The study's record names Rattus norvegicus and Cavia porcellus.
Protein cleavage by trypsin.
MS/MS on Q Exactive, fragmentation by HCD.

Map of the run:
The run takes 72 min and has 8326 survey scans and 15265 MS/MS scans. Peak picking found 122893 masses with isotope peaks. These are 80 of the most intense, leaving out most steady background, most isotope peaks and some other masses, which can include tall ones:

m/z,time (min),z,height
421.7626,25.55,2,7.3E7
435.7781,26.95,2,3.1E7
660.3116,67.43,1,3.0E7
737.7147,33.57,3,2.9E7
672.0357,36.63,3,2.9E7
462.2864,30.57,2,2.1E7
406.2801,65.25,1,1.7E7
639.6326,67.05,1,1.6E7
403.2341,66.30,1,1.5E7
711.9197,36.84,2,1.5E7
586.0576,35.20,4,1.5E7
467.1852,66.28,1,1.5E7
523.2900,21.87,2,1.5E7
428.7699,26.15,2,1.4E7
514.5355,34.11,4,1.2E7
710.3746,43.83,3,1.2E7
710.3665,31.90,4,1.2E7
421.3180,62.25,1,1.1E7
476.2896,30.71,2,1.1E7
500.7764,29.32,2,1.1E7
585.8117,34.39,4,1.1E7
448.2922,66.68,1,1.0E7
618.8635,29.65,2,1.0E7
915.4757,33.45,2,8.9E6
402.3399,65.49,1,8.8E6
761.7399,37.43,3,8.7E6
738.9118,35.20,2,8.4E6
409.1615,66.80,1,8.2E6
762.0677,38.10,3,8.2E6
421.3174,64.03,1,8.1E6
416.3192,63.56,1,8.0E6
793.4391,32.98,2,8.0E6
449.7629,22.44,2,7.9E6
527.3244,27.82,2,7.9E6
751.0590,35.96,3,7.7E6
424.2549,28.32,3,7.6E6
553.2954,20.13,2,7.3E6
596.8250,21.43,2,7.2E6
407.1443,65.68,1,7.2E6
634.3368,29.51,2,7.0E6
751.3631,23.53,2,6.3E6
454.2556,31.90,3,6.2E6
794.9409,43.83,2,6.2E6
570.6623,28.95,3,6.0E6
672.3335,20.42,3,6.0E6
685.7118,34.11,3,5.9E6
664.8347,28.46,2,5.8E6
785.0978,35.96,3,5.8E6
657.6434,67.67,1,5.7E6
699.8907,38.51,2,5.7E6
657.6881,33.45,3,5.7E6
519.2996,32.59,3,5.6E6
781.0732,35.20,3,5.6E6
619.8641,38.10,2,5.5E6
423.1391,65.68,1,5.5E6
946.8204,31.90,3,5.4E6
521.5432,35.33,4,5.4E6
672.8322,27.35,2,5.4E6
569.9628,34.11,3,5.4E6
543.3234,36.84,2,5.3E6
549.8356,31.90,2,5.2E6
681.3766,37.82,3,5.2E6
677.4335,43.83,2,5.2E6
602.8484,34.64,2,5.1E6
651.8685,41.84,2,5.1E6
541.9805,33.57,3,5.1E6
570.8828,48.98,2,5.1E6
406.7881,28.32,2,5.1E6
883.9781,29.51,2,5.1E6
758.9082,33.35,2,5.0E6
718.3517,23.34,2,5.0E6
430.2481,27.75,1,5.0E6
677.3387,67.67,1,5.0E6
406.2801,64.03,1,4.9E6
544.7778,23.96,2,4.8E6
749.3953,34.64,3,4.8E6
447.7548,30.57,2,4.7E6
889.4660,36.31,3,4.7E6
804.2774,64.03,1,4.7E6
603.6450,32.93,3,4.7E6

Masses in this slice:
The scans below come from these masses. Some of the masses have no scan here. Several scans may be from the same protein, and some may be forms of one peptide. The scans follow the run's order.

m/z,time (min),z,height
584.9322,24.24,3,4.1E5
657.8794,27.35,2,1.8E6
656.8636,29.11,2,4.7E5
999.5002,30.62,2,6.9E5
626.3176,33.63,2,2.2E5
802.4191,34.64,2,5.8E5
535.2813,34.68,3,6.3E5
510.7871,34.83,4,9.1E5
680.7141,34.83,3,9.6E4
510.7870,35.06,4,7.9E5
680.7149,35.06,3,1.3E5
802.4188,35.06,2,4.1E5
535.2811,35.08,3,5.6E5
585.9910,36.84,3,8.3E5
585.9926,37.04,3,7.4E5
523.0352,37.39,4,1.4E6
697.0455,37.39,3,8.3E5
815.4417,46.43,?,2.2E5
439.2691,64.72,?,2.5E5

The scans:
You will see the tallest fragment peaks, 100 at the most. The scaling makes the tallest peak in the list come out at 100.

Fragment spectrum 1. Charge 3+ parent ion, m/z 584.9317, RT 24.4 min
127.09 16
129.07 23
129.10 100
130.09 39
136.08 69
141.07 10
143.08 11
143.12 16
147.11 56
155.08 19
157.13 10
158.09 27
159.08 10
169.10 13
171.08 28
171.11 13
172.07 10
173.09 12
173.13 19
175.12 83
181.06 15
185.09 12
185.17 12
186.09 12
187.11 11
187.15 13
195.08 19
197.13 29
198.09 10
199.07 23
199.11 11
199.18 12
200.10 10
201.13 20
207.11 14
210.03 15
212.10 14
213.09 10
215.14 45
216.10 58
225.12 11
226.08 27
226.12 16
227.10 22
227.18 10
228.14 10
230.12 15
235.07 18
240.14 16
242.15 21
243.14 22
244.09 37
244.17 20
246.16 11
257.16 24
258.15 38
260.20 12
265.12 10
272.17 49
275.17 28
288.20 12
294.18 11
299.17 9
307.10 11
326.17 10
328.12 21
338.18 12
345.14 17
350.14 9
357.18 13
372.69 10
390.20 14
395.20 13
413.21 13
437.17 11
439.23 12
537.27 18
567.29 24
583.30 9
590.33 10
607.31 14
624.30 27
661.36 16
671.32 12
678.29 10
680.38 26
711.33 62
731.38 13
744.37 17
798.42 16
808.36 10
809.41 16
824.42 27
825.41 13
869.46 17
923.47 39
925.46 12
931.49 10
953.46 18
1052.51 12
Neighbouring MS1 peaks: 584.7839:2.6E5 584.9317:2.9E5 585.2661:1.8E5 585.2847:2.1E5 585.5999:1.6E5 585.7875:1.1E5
Best match: NPGNQAAYEHFETM[+15.9949]K
Probability: 55%
Alternatives: none
From: Vinculin (Vcl, P85972, Rattus norvegicus), if the peptide is right
Matched peaks:
| m/z | ion |
|---|---|
| 129.10 | y1-H2O+ |
| 130.09 | y1-NH3+ |
| 136.08 | imm Y |
| 147.11 | y1+ |
| 195.08 | b2-NH3+ |
| 212.10 | b2+ |
| 395.20 | y3+ |
| 607.31 | y5-CH4SO+ |
| 671.32 | y5+ |
| 744.37 | y6-CH4SO+ |
| 808.36 | y6+ |

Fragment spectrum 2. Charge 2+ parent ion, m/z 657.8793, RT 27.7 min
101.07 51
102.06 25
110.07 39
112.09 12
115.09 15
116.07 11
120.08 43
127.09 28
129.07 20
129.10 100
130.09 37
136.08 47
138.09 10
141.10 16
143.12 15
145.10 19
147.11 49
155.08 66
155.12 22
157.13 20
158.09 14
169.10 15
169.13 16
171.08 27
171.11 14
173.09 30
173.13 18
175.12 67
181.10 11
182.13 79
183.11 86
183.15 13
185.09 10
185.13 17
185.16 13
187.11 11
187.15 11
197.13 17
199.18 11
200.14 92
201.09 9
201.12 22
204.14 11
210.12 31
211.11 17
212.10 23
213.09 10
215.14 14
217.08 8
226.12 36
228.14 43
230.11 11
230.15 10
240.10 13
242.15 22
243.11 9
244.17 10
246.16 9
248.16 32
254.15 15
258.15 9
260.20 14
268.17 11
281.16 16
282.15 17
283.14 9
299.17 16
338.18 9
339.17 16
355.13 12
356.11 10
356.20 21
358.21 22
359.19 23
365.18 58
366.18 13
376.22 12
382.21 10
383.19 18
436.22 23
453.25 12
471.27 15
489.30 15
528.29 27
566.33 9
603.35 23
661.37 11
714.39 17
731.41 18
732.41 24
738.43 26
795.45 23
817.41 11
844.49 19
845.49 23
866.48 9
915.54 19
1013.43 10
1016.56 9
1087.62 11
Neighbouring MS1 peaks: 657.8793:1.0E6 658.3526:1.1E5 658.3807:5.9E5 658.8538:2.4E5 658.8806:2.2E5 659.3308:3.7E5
Best match: QVATALQNLQTK
Probability: 99%
Alternatives: none
From: Vinculin (Vcl, P85972, Rattus norvegicus)
Matched peaks:
| m/z | ion |
|---|---|
| 101.07 | a1+ |
| 129.10 | y1-H2O+ |
| 130.09 | y1-NH3+ |
| 147.11 | y1+ |
| 200.14 | a2+ |
| 210.12 | b2-H2O+ |
| 211.11 | b2-NH3+ |
| 228.14 | b2+ |
| 230.15 | y2-H2O+ |
| 248.16 | y2+ |
| 281.16 | b3-H2O+ |
| 282.15 | b3-NH3+ |
| 299.17 | b3+ |
| 356.20 | internal LQN |
| 358.21 | y3-H2O+ |
| 359.19 | y3-NH3+ |
| 376.22 | y3+ |
| 382.21 | b4-H2O+ |
| 383.19 | b4-NH3+ |
| 453.25 | b5-H2O+ |
| 489.30 | y4+ |
| 566.33 | b6-H2O+ |
| 603.35 | y5+ |
| 714.39 | y6-NH3+ |
| 731.41 | y6+ |
| 844.49 | y7+ |
| 915.54 | y8+ |
| 1087.62 | y10+ |

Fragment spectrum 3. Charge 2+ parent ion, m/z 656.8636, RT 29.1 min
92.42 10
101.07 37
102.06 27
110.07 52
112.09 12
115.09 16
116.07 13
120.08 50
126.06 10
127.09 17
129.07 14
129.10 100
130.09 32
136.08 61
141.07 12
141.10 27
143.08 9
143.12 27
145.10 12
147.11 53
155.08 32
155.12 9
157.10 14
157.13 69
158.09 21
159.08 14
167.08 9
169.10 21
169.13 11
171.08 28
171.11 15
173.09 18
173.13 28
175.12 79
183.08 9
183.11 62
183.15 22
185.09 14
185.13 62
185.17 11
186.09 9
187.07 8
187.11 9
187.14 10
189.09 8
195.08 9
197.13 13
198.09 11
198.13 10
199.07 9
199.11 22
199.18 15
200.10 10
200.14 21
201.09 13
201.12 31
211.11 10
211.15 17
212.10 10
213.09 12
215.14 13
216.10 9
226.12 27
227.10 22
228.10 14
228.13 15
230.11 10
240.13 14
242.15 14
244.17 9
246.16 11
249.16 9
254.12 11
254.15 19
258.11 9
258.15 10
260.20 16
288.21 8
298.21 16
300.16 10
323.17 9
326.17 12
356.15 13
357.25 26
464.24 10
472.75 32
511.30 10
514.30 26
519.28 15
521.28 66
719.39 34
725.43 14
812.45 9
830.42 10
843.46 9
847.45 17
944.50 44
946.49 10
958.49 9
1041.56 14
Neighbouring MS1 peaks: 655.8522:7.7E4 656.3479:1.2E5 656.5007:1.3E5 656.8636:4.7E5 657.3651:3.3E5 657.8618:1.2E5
Best match: VTAPPQSLC[+57.0215]ALR
Probability: 99%
Alternatives: none
From: Murinoglobulin (Q60488, Cavia porcellus)
Matched peaks:
| m/z | ion |
|---|---|
| 101.07 | imm Q |
| 112.09 | imm R-NH3 |
| 158.09 | y1-NH3+ |
| 173.13 | a2+ |
| 175.12 | y1+ |
| 183.11 | b2-H2O+ |
| 201.12 | b2+ |
| 244.17 | a3+ |
| 254.15 | b3-H2O+ |
| 288.21 | y2+ |
| 323.17 | internal PPQ |
| 464.24 | y8-NH3++ |
| 472.75 | y8++ |
| 519.28 | y4+ |
| 521.28 | y9++ |
| 719.39 | y6+ |
| 830.42 | y7-NH3+ |
| 847.45 | y7+ |
| 944.50 | y8+ |
| 1041.56 | y9+ |

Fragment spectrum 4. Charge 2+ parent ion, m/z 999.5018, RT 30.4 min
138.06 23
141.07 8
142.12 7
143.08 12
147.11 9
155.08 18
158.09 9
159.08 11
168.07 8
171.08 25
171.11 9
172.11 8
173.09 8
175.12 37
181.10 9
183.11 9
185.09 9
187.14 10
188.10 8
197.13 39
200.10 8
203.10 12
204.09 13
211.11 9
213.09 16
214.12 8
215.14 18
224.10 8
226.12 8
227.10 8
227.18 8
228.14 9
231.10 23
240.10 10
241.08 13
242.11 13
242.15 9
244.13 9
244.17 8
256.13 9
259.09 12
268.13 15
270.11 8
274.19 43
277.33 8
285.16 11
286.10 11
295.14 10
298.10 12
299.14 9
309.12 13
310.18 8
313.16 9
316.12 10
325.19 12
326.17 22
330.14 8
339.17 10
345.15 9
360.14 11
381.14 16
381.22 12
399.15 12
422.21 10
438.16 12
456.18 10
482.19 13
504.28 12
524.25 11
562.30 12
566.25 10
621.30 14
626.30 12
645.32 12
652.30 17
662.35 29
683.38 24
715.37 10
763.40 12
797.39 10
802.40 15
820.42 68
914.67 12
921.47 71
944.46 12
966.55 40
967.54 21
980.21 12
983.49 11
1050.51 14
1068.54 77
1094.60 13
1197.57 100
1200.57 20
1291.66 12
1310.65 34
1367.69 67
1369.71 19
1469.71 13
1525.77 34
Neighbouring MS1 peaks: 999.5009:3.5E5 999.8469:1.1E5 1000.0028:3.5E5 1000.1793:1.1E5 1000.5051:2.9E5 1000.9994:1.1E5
Best match: ITEEGTGLEFTGTGTTEVR
Probability: 99%
Alternatives: none
From: Murinoglobulin (Q60488, Cavia porcellus)
Matched peaks:
| m/z | ion |
|---|---|
| 141.07 | internal GT-H2O |
| 158.09 | y1-NH3+ |
| 159.08 | internal GT |
| 171.11 | internal GL |
| 175.12 | y1+ |
| 185.09 | internal TT-H2O |
| 187.14 | a2+ |
| 197.13 | b2-H2O+ |
| 203.10 | internal TT |
| 213.09 | internal TE-H2O |
| 215.14 | b2+ |
| 231.10 | internal TE |
| 241.08 | internal EE-H2O |
| 259.09 | internal EE |
| 274.19 | y2+ |
| 298.10 | internal EEG-H2O |
| 316.12 | internal EEG |
| 326.17 | b3-H2O+ |
| 504.28 | y4+ |
| 645.32 | y6-NH3+ |
| 662.35 | y6+ |
| 763.40 | y7+ |
| 802.40 | y8-H2O+ |
| 820.42 | y8+ |
| 921.47 | y9+ |
| 1050.51 | y10-H2O+ |
| 1068.54 | y10+ |
| 1197.57 | y11+ |
| 1310.65 | y12+ |
| 1367.69 | y13+ |
| 1525.77 | y15+ |

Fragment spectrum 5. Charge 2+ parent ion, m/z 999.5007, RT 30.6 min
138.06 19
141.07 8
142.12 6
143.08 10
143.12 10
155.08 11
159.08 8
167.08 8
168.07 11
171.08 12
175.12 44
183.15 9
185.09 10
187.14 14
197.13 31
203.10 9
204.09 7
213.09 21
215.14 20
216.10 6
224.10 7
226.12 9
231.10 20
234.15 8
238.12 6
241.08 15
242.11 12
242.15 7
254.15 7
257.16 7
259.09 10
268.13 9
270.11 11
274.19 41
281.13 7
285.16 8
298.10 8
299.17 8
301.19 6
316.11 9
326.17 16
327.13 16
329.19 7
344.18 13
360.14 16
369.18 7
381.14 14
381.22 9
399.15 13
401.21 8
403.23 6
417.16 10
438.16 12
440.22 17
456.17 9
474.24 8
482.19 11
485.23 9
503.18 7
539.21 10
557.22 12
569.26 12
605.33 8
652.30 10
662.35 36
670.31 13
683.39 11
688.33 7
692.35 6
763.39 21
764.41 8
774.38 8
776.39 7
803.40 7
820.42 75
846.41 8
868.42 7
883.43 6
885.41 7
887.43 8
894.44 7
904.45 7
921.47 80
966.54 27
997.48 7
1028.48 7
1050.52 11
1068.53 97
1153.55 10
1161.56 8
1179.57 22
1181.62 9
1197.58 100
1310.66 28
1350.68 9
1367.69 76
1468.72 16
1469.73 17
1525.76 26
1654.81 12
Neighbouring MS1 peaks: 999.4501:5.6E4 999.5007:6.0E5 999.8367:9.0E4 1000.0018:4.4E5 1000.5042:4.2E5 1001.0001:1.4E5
Same precursor as scan 4 and at about the same time. Shared peaks include scan 4's y7+, y8+, y9+, y10+, y11+, y12+, y13+ and y15+.
Best match: ITEEGTGLEFTGTGTTEVR
Probability: 99%
Alternatives: none
From: Murinoglobulin (Q60488, Cavia porcellus)
Matched peaks:
| m/z | ion |
|---|---|
| 141.07 | internal GT-H2O |
| 159.08 | internal GT |
| 175.12 | y1+ |
| 185.09 | internal TT-H2O |
| 187.14 | a2+ |
| 197.13 | b2-H2O+ |
| 203.10 | internal TT |
| 213.09 | internal TE-H2O |
| 215.14 | b2+ |
| 216.10 | internal GTG |
| 231.10 | internal TE |
| 241.08 | internal EE-H2O |
| 257.16 | y2-NH3+ |
| 259.09 | internal EE |
| 274.19 | y2+ |
| 298.10 | internal EEG-H2O |
| 316.11 | internal EEG |
| 326.17 | b3-H2O+ |
| 344.18 | b3+ |
| 360.14 | internal TEE |
| 401.21 | internal TGLE |
| 403.23 | y3+ |
| 417.16 | internal TEEG |
| 605.33 | y5+ |
| 662.35 | y6+ |
| 670.31 | b7-H2O+ |
| 688.33 | b7+ |
| 763.39 | y7+ |
| 803.40 | y8-NH3+ |
| 820.42 | y8+ |
| 883.43 | y17-H2O++ |
| 904.45 | y9-NH3+ |
| 921.47 | y9+ |
| 1050.52 | y10-H2O+ |
| 1068.53 | y10+ |
| 1179.57 | y11-H2O+ |
| 1197.58 | y11+ |
| 1310.66 | y12+ |
| 1367.69 | y13+ |
| 1468.72 | y14+ |
| 1469.73 | y14+ isotope |
| 1525.76 | y15+ |
| 1654.81 | y16+ |

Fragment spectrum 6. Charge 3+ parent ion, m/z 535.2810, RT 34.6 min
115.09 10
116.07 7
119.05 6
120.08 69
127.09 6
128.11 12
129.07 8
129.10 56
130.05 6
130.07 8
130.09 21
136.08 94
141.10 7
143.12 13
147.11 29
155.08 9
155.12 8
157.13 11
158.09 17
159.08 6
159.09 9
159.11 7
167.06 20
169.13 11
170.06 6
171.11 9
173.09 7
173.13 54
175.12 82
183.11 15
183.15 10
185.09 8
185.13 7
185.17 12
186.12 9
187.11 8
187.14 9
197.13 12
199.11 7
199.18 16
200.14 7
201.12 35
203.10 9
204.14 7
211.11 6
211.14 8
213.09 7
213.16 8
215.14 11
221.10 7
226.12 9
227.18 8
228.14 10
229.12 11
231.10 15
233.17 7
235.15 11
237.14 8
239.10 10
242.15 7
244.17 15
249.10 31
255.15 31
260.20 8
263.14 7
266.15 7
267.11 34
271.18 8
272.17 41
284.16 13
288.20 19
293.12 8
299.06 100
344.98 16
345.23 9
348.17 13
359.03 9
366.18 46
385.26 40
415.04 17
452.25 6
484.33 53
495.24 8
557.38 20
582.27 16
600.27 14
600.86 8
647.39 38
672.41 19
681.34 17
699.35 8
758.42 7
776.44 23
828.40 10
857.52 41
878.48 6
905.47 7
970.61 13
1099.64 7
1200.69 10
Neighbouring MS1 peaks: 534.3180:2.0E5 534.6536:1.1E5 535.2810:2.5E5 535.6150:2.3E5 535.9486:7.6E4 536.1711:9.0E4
Best match: EHVFSVEEYVLPR
Probability: 99%
Alternatives: none
From: Murinoglobulin (Q60488, Cavia porcellus)
Matched peaks:
| m/z | ion |
|---|---|
| 120.08 | imm F |
| 136.08 | imm Y |
| 158.09 | y1-NH3+ |
| 159.11 | internal SV-CO |
| 175.12 | y1+ |
| 183.15 | internal LP-CO |
| 185.17 | internal VL-CO |
| 187.11 | internal SV |
| 211.11 | internal VE-H2O |
| 211.14 | internal LP |
| 213.16 | internal VL |
| 229.12 | internal VE |
| 235.15 | internal YV-CO |
| 237.14 | internal HV |
| 249.10 | b2-H2O+ |
| 255.15 | y2-NH3+ |
| 263.14 | internal YV |
| 267.11 | b2+ |
| 272.17 | y2+ |
| 293.12 | internal EY |
| 348.17 | b3-H2O+ |
| 366.18 | b3+ |
| 385.26 | y3+ |
| 484.33 | y4+ |
| 495.24 | b4-H2O+ |
| 582.27 | b5-H2O+ |
| 647.39 | y5+ |
| 681.34 | b6-H2O+ |
| 699.35 | b6+ |
| 758.42 | y6-H2O+ |
| 776.44 | y6+ |
| 828.40 | b7+ |
| 905.47 | y7+ |
Apparently also in the isolation window: VTTVTEIGKDVIGLR (3+, m/z 534.32): b2+ 201.12, y2+ 288.20, y3+ 345.23, y5+ 557.38, y6+ 672.41, y8+ 857.52, y9+ 970.61, y11+ 1200.69

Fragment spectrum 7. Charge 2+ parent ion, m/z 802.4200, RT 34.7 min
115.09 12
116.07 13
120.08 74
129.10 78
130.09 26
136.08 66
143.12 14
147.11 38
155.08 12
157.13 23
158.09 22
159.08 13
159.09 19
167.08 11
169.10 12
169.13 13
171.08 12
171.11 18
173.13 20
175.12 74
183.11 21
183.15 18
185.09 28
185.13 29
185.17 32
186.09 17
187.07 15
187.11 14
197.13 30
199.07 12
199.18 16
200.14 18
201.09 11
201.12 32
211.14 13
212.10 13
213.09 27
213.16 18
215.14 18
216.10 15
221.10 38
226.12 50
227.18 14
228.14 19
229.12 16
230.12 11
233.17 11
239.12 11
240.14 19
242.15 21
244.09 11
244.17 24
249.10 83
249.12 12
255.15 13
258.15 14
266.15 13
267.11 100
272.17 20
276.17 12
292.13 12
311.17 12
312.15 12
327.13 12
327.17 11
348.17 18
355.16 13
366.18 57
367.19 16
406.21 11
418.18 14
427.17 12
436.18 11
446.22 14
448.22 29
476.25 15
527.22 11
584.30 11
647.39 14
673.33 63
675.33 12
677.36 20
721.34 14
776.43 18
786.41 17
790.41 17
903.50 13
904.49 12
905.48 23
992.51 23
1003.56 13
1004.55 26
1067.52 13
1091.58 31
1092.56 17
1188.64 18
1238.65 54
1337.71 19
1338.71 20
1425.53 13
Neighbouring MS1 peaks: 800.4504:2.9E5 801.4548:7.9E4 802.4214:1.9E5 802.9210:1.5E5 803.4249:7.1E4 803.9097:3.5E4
Same neutral mass as scan 6, in a different charge state and at about the same time. Shared peaks include scan 6's b2+, b3+, y1+, y2+, y5+, y6+ and y7+.
Best match: EHVFSVEEYVLPR
Probability: 99%
Alternatives: none
From: Murinoglobulin (Q60488, Cavia porcellus)
Matched peaks:
| m/z | ion |
|---|---|
| 120.08 | imm F |
| 136.08 | imm Y |
| 158.09 | y1-NH3+ |
| 175.12 | y1+ |
| 239.12 | a2+ |
| 249.10 | b2-H2O+ |
| 255.15 | y2-NH3+ |
| 267.11 | b2+ |
| 272.17 | y2+ |
| 348.17 | b3-H2O+ |
| 366.18 | b3+ |
| 647.39 | y5+ |
| 776.43 | y6+ |
| 905.48 | y7+ |
| 1004.55 | y8+ |
| 1091.58 | y9+ |
| 1238.65 | y10+ |
| 1337.71 | y11+ |
| 1338.71 | y11+ isotope |

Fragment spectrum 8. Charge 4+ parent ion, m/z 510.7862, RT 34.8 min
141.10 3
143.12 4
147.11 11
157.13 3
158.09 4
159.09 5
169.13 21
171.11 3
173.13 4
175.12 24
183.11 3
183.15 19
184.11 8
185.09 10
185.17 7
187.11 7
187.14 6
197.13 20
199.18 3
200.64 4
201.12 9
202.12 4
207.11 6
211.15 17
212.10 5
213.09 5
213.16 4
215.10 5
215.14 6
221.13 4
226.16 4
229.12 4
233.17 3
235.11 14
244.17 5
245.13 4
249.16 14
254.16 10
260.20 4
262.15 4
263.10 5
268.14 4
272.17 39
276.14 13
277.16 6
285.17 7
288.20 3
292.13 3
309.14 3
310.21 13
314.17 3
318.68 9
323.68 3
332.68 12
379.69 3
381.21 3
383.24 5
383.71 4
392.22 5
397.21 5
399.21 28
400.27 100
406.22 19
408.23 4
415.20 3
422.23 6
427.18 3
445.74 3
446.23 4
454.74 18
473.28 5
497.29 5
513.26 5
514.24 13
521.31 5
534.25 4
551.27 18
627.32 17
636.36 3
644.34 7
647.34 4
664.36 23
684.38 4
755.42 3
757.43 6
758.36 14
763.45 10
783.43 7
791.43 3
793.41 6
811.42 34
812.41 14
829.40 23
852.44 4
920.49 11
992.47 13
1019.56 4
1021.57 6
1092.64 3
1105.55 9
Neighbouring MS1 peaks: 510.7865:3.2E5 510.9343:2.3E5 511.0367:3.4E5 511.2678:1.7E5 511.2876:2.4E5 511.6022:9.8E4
Best match: QRHELFPLVYIEDPRK
Probability: 99%
Alternatives: none
From: Murinoglobulin (Q60488, Cavia porcellus)
Matched peaks:
| m/z | ion |
|---|---|
| 147.11 | y1+ |
| 200.64 | y3++ |
| 268.14 | b2-NH3+ |
| 276.14 | b4++ |
| 285.17 | b2+ |
| 310.21 | internal PLV |
| 323.68 | b5-H2O++ |
| 332.68 | b5++ |
| 383.24 | y3-NH3+ |
| 397.21 | b6-H2O++ |
| 400.27 | y3+ |
| 406.22 | b6++ |
| 422.23 | b3+ |
| 445.74 | b7-H2O++ |
| 446.23 | b7-NH3++ |
| 454.74 | b7++ |
| 473.28 | internal PLVY |
| 497.29 | y12+++ |
| 534.25 | b4-NH3+ |
| 551.27 | b4+ |
| 644.34 | y5+ |
| 757.43 | y6+ |
| 783.43 | a6+ |
| 811.42 | b6+ |
| 812.41 | b13-NH3++ |
| 920.49 | y7+ |
| 1019.56 | y8+ |
| 1021.57 | b8+ |

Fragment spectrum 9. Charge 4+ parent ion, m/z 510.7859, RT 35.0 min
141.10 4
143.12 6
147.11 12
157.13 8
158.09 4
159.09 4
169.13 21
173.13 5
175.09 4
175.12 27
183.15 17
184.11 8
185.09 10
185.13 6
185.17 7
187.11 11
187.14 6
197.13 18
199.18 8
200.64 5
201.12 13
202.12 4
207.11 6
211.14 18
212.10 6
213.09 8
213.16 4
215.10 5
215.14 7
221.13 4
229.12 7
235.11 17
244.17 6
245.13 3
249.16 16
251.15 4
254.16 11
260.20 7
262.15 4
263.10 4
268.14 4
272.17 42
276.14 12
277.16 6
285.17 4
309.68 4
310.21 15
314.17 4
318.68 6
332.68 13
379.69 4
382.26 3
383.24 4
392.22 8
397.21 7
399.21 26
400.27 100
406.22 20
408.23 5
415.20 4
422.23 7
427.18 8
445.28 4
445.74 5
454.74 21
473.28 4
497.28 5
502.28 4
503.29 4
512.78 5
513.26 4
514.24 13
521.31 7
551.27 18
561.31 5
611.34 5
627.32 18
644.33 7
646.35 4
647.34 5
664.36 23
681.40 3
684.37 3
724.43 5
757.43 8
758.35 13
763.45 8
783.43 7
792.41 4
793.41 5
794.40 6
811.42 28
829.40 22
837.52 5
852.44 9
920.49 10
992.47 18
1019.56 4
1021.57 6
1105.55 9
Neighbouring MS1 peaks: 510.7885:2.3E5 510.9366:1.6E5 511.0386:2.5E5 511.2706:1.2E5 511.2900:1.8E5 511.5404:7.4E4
Same precursor as scan 8 and at about the same time. The peaks in common include that scan's y1+, y3+, y3++, y5+, y6+, y7+, y8+ and y12+++.
Best match: QRHELFPLVYIEDPRK
Probability: 99%
Alternatives: none
From: Murinoglobulin (Q60488, Cavia porcellus)
Matched peaks:
| m/z | ion |
|---|---|
| 147.11 | y1+ |
| 200.64 | y3++ |
| 268.14 | b2-NH3+ |
| 276.14 | b4++ |
| 285.17 | b2+ |
| 310.21 | internal PLV |
| 332.68 | b5++ |
| 382.26 | y3-H2O+ |
| 383.24 | y3-NH3+ |
| 397.21 | b6-H2O++ |
| 400.27 | y3+ |
| 406.22 | b6++ |
| 422.23 | b3+ |
| 445.74 | b7-H2O++ |
| 454.74 | b7++ |
| 473.28 | internal PLVY |
| 497.28 | y12+++ |
| 502.28 | b8-H2O++ |
| 551.27 | b4+ |
| 644.33 | y5+ |
| 646.35 | b5-H2O+ |
| 647.34 | b5-NH3+ |
| 664.36 | b5+ |
| 757.43 | y6+ |
| 783.43 | a6+ |
| 793.41 | b6-H2O+ |
| 794.40 | b6-NH3+ |
| 811.42 | b6+ |
| 920.49 | y7+ |
| 1019.56 | y8+ |
| 1021.57 | b8+ |

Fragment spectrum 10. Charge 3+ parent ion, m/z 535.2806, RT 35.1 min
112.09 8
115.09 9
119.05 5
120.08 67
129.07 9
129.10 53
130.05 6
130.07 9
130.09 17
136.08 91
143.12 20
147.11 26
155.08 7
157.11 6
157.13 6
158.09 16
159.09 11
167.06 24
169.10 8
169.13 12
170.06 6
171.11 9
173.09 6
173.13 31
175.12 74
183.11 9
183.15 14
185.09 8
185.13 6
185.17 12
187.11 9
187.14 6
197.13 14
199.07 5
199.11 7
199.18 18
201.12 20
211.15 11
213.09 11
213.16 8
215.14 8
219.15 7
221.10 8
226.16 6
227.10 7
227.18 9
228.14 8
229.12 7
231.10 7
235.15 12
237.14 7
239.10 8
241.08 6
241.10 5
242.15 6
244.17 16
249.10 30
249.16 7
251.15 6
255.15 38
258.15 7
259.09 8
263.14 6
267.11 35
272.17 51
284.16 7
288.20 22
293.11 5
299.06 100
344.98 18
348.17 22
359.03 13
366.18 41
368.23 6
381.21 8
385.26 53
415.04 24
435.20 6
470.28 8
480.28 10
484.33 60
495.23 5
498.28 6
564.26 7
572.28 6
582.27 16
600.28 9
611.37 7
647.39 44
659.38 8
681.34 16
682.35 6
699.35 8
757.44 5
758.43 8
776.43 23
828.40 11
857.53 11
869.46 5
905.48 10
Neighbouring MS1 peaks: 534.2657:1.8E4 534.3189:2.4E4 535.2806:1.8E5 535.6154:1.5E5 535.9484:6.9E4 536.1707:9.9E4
Same precursor as scan 6. Recurring here: that scan's b7+, y1+, y2+, y3+, y4+, y5+, y6+ and y7+.
Best match: EHVFSVEEYVLPR
Probability: 99%
Alternatives: none
From: Murinoglobulin (Q60488, Cavia porcellus)
Matched peaks:
| m/z | ion |
|---|---|
| 112.09 | imm R-NH3 |
| 120.08 | imm F |
| 136.08 | imm Y |
| 157.11 | y1-H2O+ |
| 158.09 | y1-NH3+ |
| 169.10 | internal SV-H2O |
| 175.12 | y1+ |
| 183.15 | internal LP-CO |
| 185.17 | internal VL-CO |
| 187.11 | internal SV |
| 201.12 | internal VE-CO |
| 211.15 | internal LP |
| 213.16 | internal VL |
| 229.12 | internal VE |
| 231.10 | internal EE-CO |
| 235.15 | internal YV-CO |
| 237.14 | internal HV |
| 249.10 | b2-H2O+ |
| 255.15 | y2-NH3+ |
| 259.09 | internal EE |
| 263.14 | internal YV |
| 267.11 | b2+ |
| 272.17 | y2+ |
| 293.11 | internal EY |
| 348.17 | b3-H2O+ |
| 366.18 | b3+ |
| 368.23 | y3-NH3+ |
| 385.26 | y3+ |
| 484.33 | y4+ |
| 495.23 | b4-H2O+ |
| 572.28 | a5+ |
| 582.27 | b5-H2O+ |
| 600.28 | b5+ |
| 647.39 | y5+ |
| 681.34 | b6-H2O+ |
| 699.35 | b6+ |
| 758.43 | y6-H2O+ |
| 776.43 | y6+ |
| 828.40 | b7+ |
| 905.48 | y7+ |

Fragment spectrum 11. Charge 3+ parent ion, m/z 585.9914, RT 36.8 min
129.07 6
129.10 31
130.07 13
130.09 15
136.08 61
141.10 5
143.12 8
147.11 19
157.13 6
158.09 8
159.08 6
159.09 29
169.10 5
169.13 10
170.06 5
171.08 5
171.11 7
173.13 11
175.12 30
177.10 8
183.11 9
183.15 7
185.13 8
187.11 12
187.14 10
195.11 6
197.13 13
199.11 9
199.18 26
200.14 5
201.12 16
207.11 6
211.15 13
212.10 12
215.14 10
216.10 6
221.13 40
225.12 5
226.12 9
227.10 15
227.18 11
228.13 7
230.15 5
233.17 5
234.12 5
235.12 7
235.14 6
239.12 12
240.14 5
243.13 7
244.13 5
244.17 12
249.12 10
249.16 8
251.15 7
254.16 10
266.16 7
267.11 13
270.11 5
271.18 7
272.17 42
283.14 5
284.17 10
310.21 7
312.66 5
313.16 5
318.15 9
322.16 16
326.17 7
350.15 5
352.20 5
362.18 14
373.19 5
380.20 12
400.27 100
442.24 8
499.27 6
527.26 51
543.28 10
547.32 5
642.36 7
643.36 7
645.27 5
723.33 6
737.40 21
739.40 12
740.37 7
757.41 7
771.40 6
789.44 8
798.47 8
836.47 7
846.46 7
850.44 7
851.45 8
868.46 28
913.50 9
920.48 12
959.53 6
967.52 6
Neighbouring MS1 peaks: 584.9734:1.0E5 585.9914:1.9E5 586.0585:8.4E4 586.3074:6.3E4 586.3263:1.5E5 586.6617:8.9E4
Compared with scan 9, the neutral mass is about 284.16 Da lighter. The peaks in common include scan 9's y1+, y3+, y6+ and y7+. Shifted by that mass, divided by the ion's charge: scan 9's b4+ to 267.11 (b2+ here), b5+ to 380.20 (b3+ here), b6+ to 527.26 (b4+ here), b7++ to 312.66 (b5++ here), b8+ to 737.40 (b6+ here).
Best match: HELFPLVYIEDPRK
Probability: 99%
Alternatives: none
From: Murinoglobulin (Q60488, Cavia porcellus)
Matched peaks:
| m/z | ion |
|---|---|
| 129.10 | y1-H2O+ |
| 130.09 | y1-NH3+ |
| 136.08 | imm Y |
| 147.11 | y1+ |
| 239.12 | a2+ |
| 267.11 | b2+ |
| 310.21 | internal PLV |
| 312.66 | b5++ |
| 352.20 | a3+ |
| 362.18 | b3-H2O+ |
| 380.20 | b3+ |
| 400.27 | y3+ |
| 499.27 | a4+ |
| 527.26 | b4+ |
| 737.40 | b6+ |
| 757.41 | y6+ |
| 836.47 | b7+ |
| 920.48 | y7+ |

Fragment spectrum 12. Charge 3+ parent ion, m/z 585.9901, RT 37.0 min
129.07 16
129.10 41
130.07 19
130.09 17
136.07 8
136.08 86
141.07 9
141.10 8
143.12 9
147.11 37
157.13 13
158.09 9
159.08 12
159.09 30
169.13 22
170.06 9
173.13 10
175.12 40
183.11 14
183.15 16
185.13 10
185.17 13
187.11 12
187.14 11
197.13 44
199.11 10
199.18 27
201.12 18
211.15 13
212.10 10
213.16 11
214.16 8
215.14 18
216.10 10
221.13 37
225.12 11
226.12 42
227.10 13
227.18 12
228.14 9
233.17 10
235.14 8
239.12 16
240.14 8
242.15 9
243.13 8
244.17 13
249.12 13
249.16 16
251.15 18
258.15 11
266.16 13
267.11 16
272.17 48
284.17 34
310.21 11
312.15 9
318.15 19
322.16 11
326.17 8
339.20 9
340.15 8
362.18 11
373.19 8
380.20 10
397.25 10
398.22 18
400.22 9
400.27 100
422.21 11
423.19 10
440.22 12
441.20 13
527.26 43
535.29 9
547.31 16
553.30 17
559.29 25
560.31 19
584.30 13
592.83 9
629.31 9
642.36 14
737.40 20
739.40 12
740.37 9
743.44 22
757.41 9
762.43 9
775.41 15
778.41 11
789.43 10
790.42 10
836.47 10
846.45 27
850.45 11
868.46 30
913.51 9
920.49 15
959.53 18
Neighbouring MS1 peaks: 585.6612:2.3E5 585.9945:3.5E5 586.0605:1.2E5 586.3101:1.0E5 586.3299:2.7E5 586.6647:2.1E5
Same precursor as scan 11 and at about the same time. Shared peaks include that scan's b2+, b3+, b4+, b6+, b7+, y1+, y3+ and y7+.
Best match: HELFPLVYIEDPRK
Probability: 99%
Alternatives: none
From: Murinoglobulin (Q60488, Cavia porcellus)
Matched peaks:
| m/z | ion |
|---|---|
| 129.10 | y1-H2O+ |
| 130.09 | y1-NH3+ |
| 136.08 | imm Y |
| 147.11 | y1+ |
| 239.12 | a2+ |
| 267.11 | b2+ |
| 310.21 | internal PLV |
| 362.18 | b3-H2O+ |
| 380.20 | b3+ |
| 400.27 | y3+ |
| 527.26 | b4+ |
| 737.40 | b6+ |
| 836.47 | b7+ |
| 920.49 | y7+ |

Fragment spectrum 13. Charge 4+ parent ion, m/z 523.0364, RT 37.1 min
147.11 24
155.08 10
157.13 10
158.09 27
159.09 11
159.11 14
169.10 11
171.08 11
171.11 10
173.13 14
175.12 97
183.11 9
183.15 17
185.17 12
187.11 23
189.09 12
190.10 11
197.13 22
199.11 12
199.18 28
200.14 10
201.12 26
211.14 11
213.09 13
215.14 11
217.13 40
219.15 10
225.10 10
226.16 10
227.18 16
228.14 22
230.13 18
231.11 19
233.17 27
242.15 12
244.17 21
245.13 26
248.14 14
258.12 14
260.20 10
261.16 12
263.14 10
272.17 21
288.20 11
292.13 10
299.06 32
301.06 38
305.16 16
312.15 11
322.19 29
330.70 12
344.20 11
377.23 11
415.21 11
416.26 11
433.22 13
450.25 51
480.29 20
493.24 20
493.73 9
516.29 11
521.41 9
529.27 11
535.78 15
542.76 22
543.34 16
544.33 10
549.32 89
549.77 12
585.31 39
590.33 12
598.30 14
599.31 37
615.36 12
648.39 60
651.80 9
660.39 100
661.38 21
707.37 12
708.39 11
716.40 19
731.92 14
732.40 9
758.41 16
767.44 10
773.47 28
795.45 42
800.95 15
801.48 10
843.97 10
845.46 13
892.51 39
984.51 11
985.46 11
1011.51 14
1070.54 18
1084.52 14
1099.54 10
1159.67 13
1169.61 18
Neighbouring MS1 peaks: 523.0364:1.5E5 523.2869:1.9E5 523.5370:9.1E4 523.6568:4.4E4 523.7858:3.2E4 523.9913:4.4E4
Best match: VSTDSHFRPGIPFVVQFR
Probability: 99%
Alternatives: none
From: Murinoglobulin (Q60488, Cavia porcellus)
Matched peaks:
| m/z | ion |
|---|---|
| 158.09 | y1-NH3+ |
| 159.11 | a2+ |
| 169.10 | b2-H2O+ |
| 175.12 | y1+ |
| 187.11 | b2+ |
| 305.16 | y2-NH3+ |
| 322.19 | y2+ |
| 344.20 | internal PFV |
| 433.22 | y3-NH3+ |
| 450.25 | y3+ |
| 542.76 | b10++ |
| 549.32 | y4+ |
| 599.31 | b11++ |
| 648.39 | y5+ |
| 731.92 | y12++ |
| 795.45 | y6+ |
| 843.97 | y14++ |
| 892.51 | y7+ |
| 1084.52 | b10+ |
| 1159.67 | y10+ |

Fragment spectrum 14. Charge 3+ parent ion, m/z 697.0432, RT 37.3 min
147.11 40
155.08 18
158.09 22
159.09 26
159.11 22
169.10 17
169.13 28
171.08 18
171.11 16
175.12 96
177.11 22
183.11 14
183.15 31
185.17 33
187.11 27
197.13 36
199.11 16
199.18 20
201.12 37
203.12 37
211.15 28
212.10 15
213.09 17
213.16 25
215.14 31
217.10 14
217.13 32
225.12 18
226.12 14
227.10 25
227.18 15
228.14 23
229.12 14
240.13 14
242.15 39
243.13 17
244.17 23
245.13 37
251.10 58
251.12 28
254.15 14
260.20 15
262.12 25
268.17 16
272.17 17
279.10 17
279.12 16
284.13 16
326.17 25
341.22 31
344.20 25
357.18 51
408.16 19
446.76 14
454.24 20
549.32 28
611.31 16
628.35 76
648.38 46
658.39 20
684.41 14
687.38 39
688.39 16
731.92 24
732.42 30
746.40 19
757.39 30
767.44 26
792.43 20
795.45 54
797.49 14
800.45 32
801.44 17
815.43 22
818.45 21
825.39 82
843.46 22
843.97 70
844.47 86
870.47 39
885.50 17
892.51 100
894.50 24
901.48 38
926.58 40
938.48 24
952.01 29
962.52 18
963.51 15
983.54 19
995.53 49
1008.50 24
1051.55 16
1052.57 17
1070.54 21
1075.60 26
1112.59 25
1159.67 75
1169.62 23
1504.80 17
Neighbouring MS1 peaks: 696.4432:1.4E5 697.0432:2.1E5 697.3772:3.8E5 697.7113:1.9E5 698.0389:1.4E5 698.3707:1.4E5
Same neutral mass as scan 13, at another charge and at about the same time. The peaks in common include scan 13's y1+, y4+, y5+, y6+, y7+, y10+, y12++ and y14++.
Best match: VSTDSHFRPGIPFVVQFR
Probability: 99%
Alternatives: none
From: Murinoglobulin (Q60488, Cavia porcellus)
Matched peaks:
| m/z | ion |
|---|---|
| 158.09 | y1-NH3+ |
| 159.11 | a2+ |
| 169.10 | b2-H2O+ |
| 175.12 | y1+ |
| 187.11 | b2+ |
| 268.17 | internal PGI |
| 344.20 | internal PFV |
| 446.76 | y7++ |
| 549.32 | y4+ |
| 648.38 | y5+ |
| 658.39 | y11++ |
| 731.92 | y12++ |
| 732.42 | y12++ isotope |
| 795.45 | y6+ |
| 800.45 | y13++ |
| 843.97 | y14++ |
| 844.47 | y14++ isotope |
| 892.51 | y7+ |
| 901.48 | y15++ |
| 952.01 | y16++ |
| 995.53 | y17++ |
| 1159.67 | y10+ |

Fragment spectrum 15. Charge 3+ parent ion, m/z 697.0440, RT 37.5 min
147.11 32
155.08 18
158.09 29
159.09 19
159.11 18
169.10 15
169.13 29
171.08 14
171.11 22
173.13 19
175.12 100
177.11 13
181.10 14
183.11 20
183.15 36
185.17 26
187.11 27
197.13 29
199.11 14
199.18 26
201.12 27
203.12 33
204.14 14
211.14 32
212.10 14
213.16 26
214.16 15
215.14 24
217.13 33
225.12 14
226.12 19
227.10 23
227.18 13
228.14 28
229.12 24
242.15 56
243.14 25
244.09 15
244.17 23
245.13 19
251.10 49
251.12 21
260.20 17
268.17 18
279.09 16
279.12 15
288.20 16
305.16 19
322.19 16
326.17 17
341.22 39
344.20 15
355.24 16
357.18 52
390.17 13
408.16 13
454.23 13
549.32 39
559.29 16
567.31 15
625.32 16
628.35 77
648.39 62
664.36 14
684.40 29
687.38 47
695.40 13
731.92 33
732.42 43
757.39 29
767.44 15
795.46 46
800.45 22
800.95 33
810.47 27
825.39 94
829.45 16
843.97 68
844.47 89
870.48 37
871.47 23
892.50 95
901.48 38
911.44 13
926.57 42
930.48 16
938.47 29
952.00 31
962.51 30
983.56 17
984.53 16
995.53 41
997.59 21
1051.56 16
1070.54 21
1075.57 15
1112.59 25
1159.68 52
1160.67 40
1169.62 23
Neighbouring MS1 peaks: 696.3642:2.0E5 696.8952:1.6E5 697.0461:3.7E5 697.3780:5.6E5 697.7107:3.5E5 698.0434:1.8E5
The same precursor as scan 14 and at about the same time. Shared peaks include scan 14's y7+, y10+, y12++, y13++, y14++, y15++, y16++ and y17++.
Best match: VSTDSHFRPGIPFVVQFR
Probability: 99%
Alternatives: none
From: Murinoglobulin (Q60488, Cavia porcellus)
Matched peaks:
| m/z | ion |
|---|---|
| 158.09 | y1-NH3+ |
| 159.11 | a2+ |
| 169.10 | b2-H2O+ |
| 175.12 | y1+ |
| 187.11 | b2+ |
| 268.17 | internal PGI |
| 305.16 | y2-NH3+ |
| 322.19 | y2+ |
| 344.20 | internal PFV |
| 549.32 | y4+ |
| 648.39 | y5+ |
| 731.92 | y12++ |
| 732.42 | y12++ isotope |
| 795.46 | y6+ |
| 800.45 | y13++ |
| 800.95 | y13++ isotope |
| 843.97 | y14++ |
| 844.47 | y14++ isotope |
| 892.50 | y7+ |
| 901.48 | y15++ |
| 952.00 | y16++ |
| 995.53 | y17++ |
| 1159.68 | y10+ |

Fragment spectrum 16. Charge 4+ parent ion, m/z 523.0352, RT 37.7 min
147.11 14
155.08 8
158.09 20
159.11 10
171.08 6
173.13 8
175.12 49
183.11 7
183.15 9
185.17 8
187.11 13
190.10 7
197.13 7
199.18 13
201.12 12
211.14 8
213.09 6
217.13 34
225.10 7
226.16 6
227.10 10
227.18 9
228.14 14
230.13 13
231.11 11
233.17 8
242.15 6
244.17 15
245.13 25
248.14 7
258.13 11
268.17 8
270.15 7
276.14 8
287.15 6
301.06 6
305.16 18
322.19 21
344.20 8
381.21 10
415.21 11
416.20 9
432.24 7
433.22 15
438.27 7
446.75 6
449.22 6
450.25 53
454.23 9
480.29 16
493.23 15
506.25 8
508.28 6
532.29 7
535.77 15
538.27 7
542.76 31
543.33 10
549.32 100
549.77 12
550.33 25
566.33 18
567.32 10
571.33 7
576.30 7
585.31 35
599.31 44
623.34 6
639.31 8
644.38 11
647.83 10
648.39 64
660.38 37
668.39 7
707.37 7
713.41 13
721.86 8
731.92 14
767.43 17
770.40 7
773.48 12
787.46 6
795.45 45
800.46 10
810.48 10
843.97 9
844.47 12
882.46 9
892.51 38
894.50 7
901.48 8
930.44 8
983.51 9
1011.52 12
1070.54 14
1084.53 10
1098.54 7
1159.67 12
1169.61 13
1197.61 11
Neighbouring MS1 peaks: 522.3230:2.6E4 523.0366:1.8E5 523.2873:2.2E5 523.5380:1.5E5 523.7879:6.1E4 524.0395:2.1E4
Same neutral mass as scan 15, at another charge and at about the same time. Recurring here: that scan's y5+, y6+, y7+, y10+, y12++, y13++, y14++ and y15++.
Best match: VSTDSHFRPGIPFVVQFR
Probability: 99%
Alternatives: none
From: Murinoglobulin (Q60488, Cavia porcellus)
Matched peaks:
| m/z | ion |
|---|---|
| 155.08 | internal PG |
| 158.09 | y1-NH3+ |
| 159.11 | a2+ |
| 175.12 | y1+ |
| 183.15 | internal IP-CO |
| 187.11 | b2+ |
| 211.14 | internal IP |
| 217.13 | internal PF-CO |
| 225.10 | internal SH |
| 228.14 | internal VQ |
| 245.13 | internal PF |
| 248.14 | internal QF-CO |
| 268.17 | internal PGI |
| 270.15 | b3-H2O+ |
| 276.14 | internal QF |
| 305.16 | y2-NH3+ |
| 322.19 | y2+ |
| 344.20 | internal PFV |
| 432.24 | y3-H2O+ |
| 433.22 | y3-NH3+ |
| 446.75 | y7++ |
| 450.25 | y3+ |
| 532.29 | y4-NH3+ |
| 542.76 | b10++ |
| 549.32 | y4+ |
| 599.31 | b11++ |
| 639.31 | b12-NH3++ |
| 647.83 | b12++ |
| 648.39 | y5+ |
| 731.92 | y12++ |
| 795.45 | y6+ |
| 800.46 | y13++ |
| 843.97 | y14++ |
| 892.51 | y7+ |
| 901.48 | y15++ |
| 930.44 | b8+ |
| 1084.53 | b10+ |
| 1159.67 | y10+ |
| 1169.61 | a11+ |
| 1197.61 | b11+ |

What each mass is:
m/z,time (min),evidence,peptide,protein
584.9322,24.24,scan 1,NPGNQAAYEHFETM[+15.9949]K (uncertain),"Vcl, if the peptide is right"
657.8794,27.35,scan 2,QVATALQNLQTK,Vcl
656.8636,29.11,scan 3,VTAPPQSLC[+57.0215]ALR,Murinoglobulin (Q60488)
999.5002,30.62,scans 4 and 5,ITEEGTGLEFTGTGTTEVR,Murinoglobulin (Q60488)
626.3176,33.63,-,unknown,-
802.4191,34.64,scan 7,EHVFSVEEYVLPR,Murinoglobulin (Q60488)
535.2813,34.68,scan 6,EHVFSVEEYVLPR,Murinoglobulin (Q60488)
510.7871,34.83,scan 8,QRHELFPLVYIEDPRK,Murinoglobulin (Q60488)
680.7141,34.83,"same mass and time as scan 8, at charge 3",QRHELFPLVYIEDPRK,Murinoglobulin (Q60488)
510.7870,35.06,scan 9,QRHELFPLVYIEDPRK,Murinoglobulin (Q60488)
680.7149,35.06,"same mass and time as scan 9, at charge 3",QRHELFPLVYIEDPRK,Murinoglobulin (Q60488)
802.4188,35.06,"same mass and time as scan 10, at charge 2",EHVFSVEEYVLPR,Murinoglobulin (Q60488)
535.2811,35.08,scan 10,EHVFSVEEYVLPR,Murinoglobulin (Q60488)
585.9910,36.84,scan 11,HELFPLVYIEDPRK,Murinoglobulin (Q60488)
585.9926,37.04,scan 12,HELFPLVYIEDPRK,Murinoglobulin (Q60488)
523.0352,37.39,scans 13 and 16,VSTDSHFRPGIPFVVQFR,Murinoglobulin (Q60488)
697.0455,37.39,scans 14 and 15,VSTDSHFRPGIPFVVQFR,Murinoglobulin (Q60488)
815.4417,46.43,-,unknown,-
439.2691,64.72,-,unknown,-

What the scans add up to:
- Scans 3, 4, 5, 6, 7, 8, 9, 10, 11, 12, 13, 14, 15 and 16: 6 peptides of Murinoglobulin (Q60488, Cavia porcellus). These scans cover residues 157-172, 216-228, 330-348, 357-374 and 591-602 of its 1464 residues.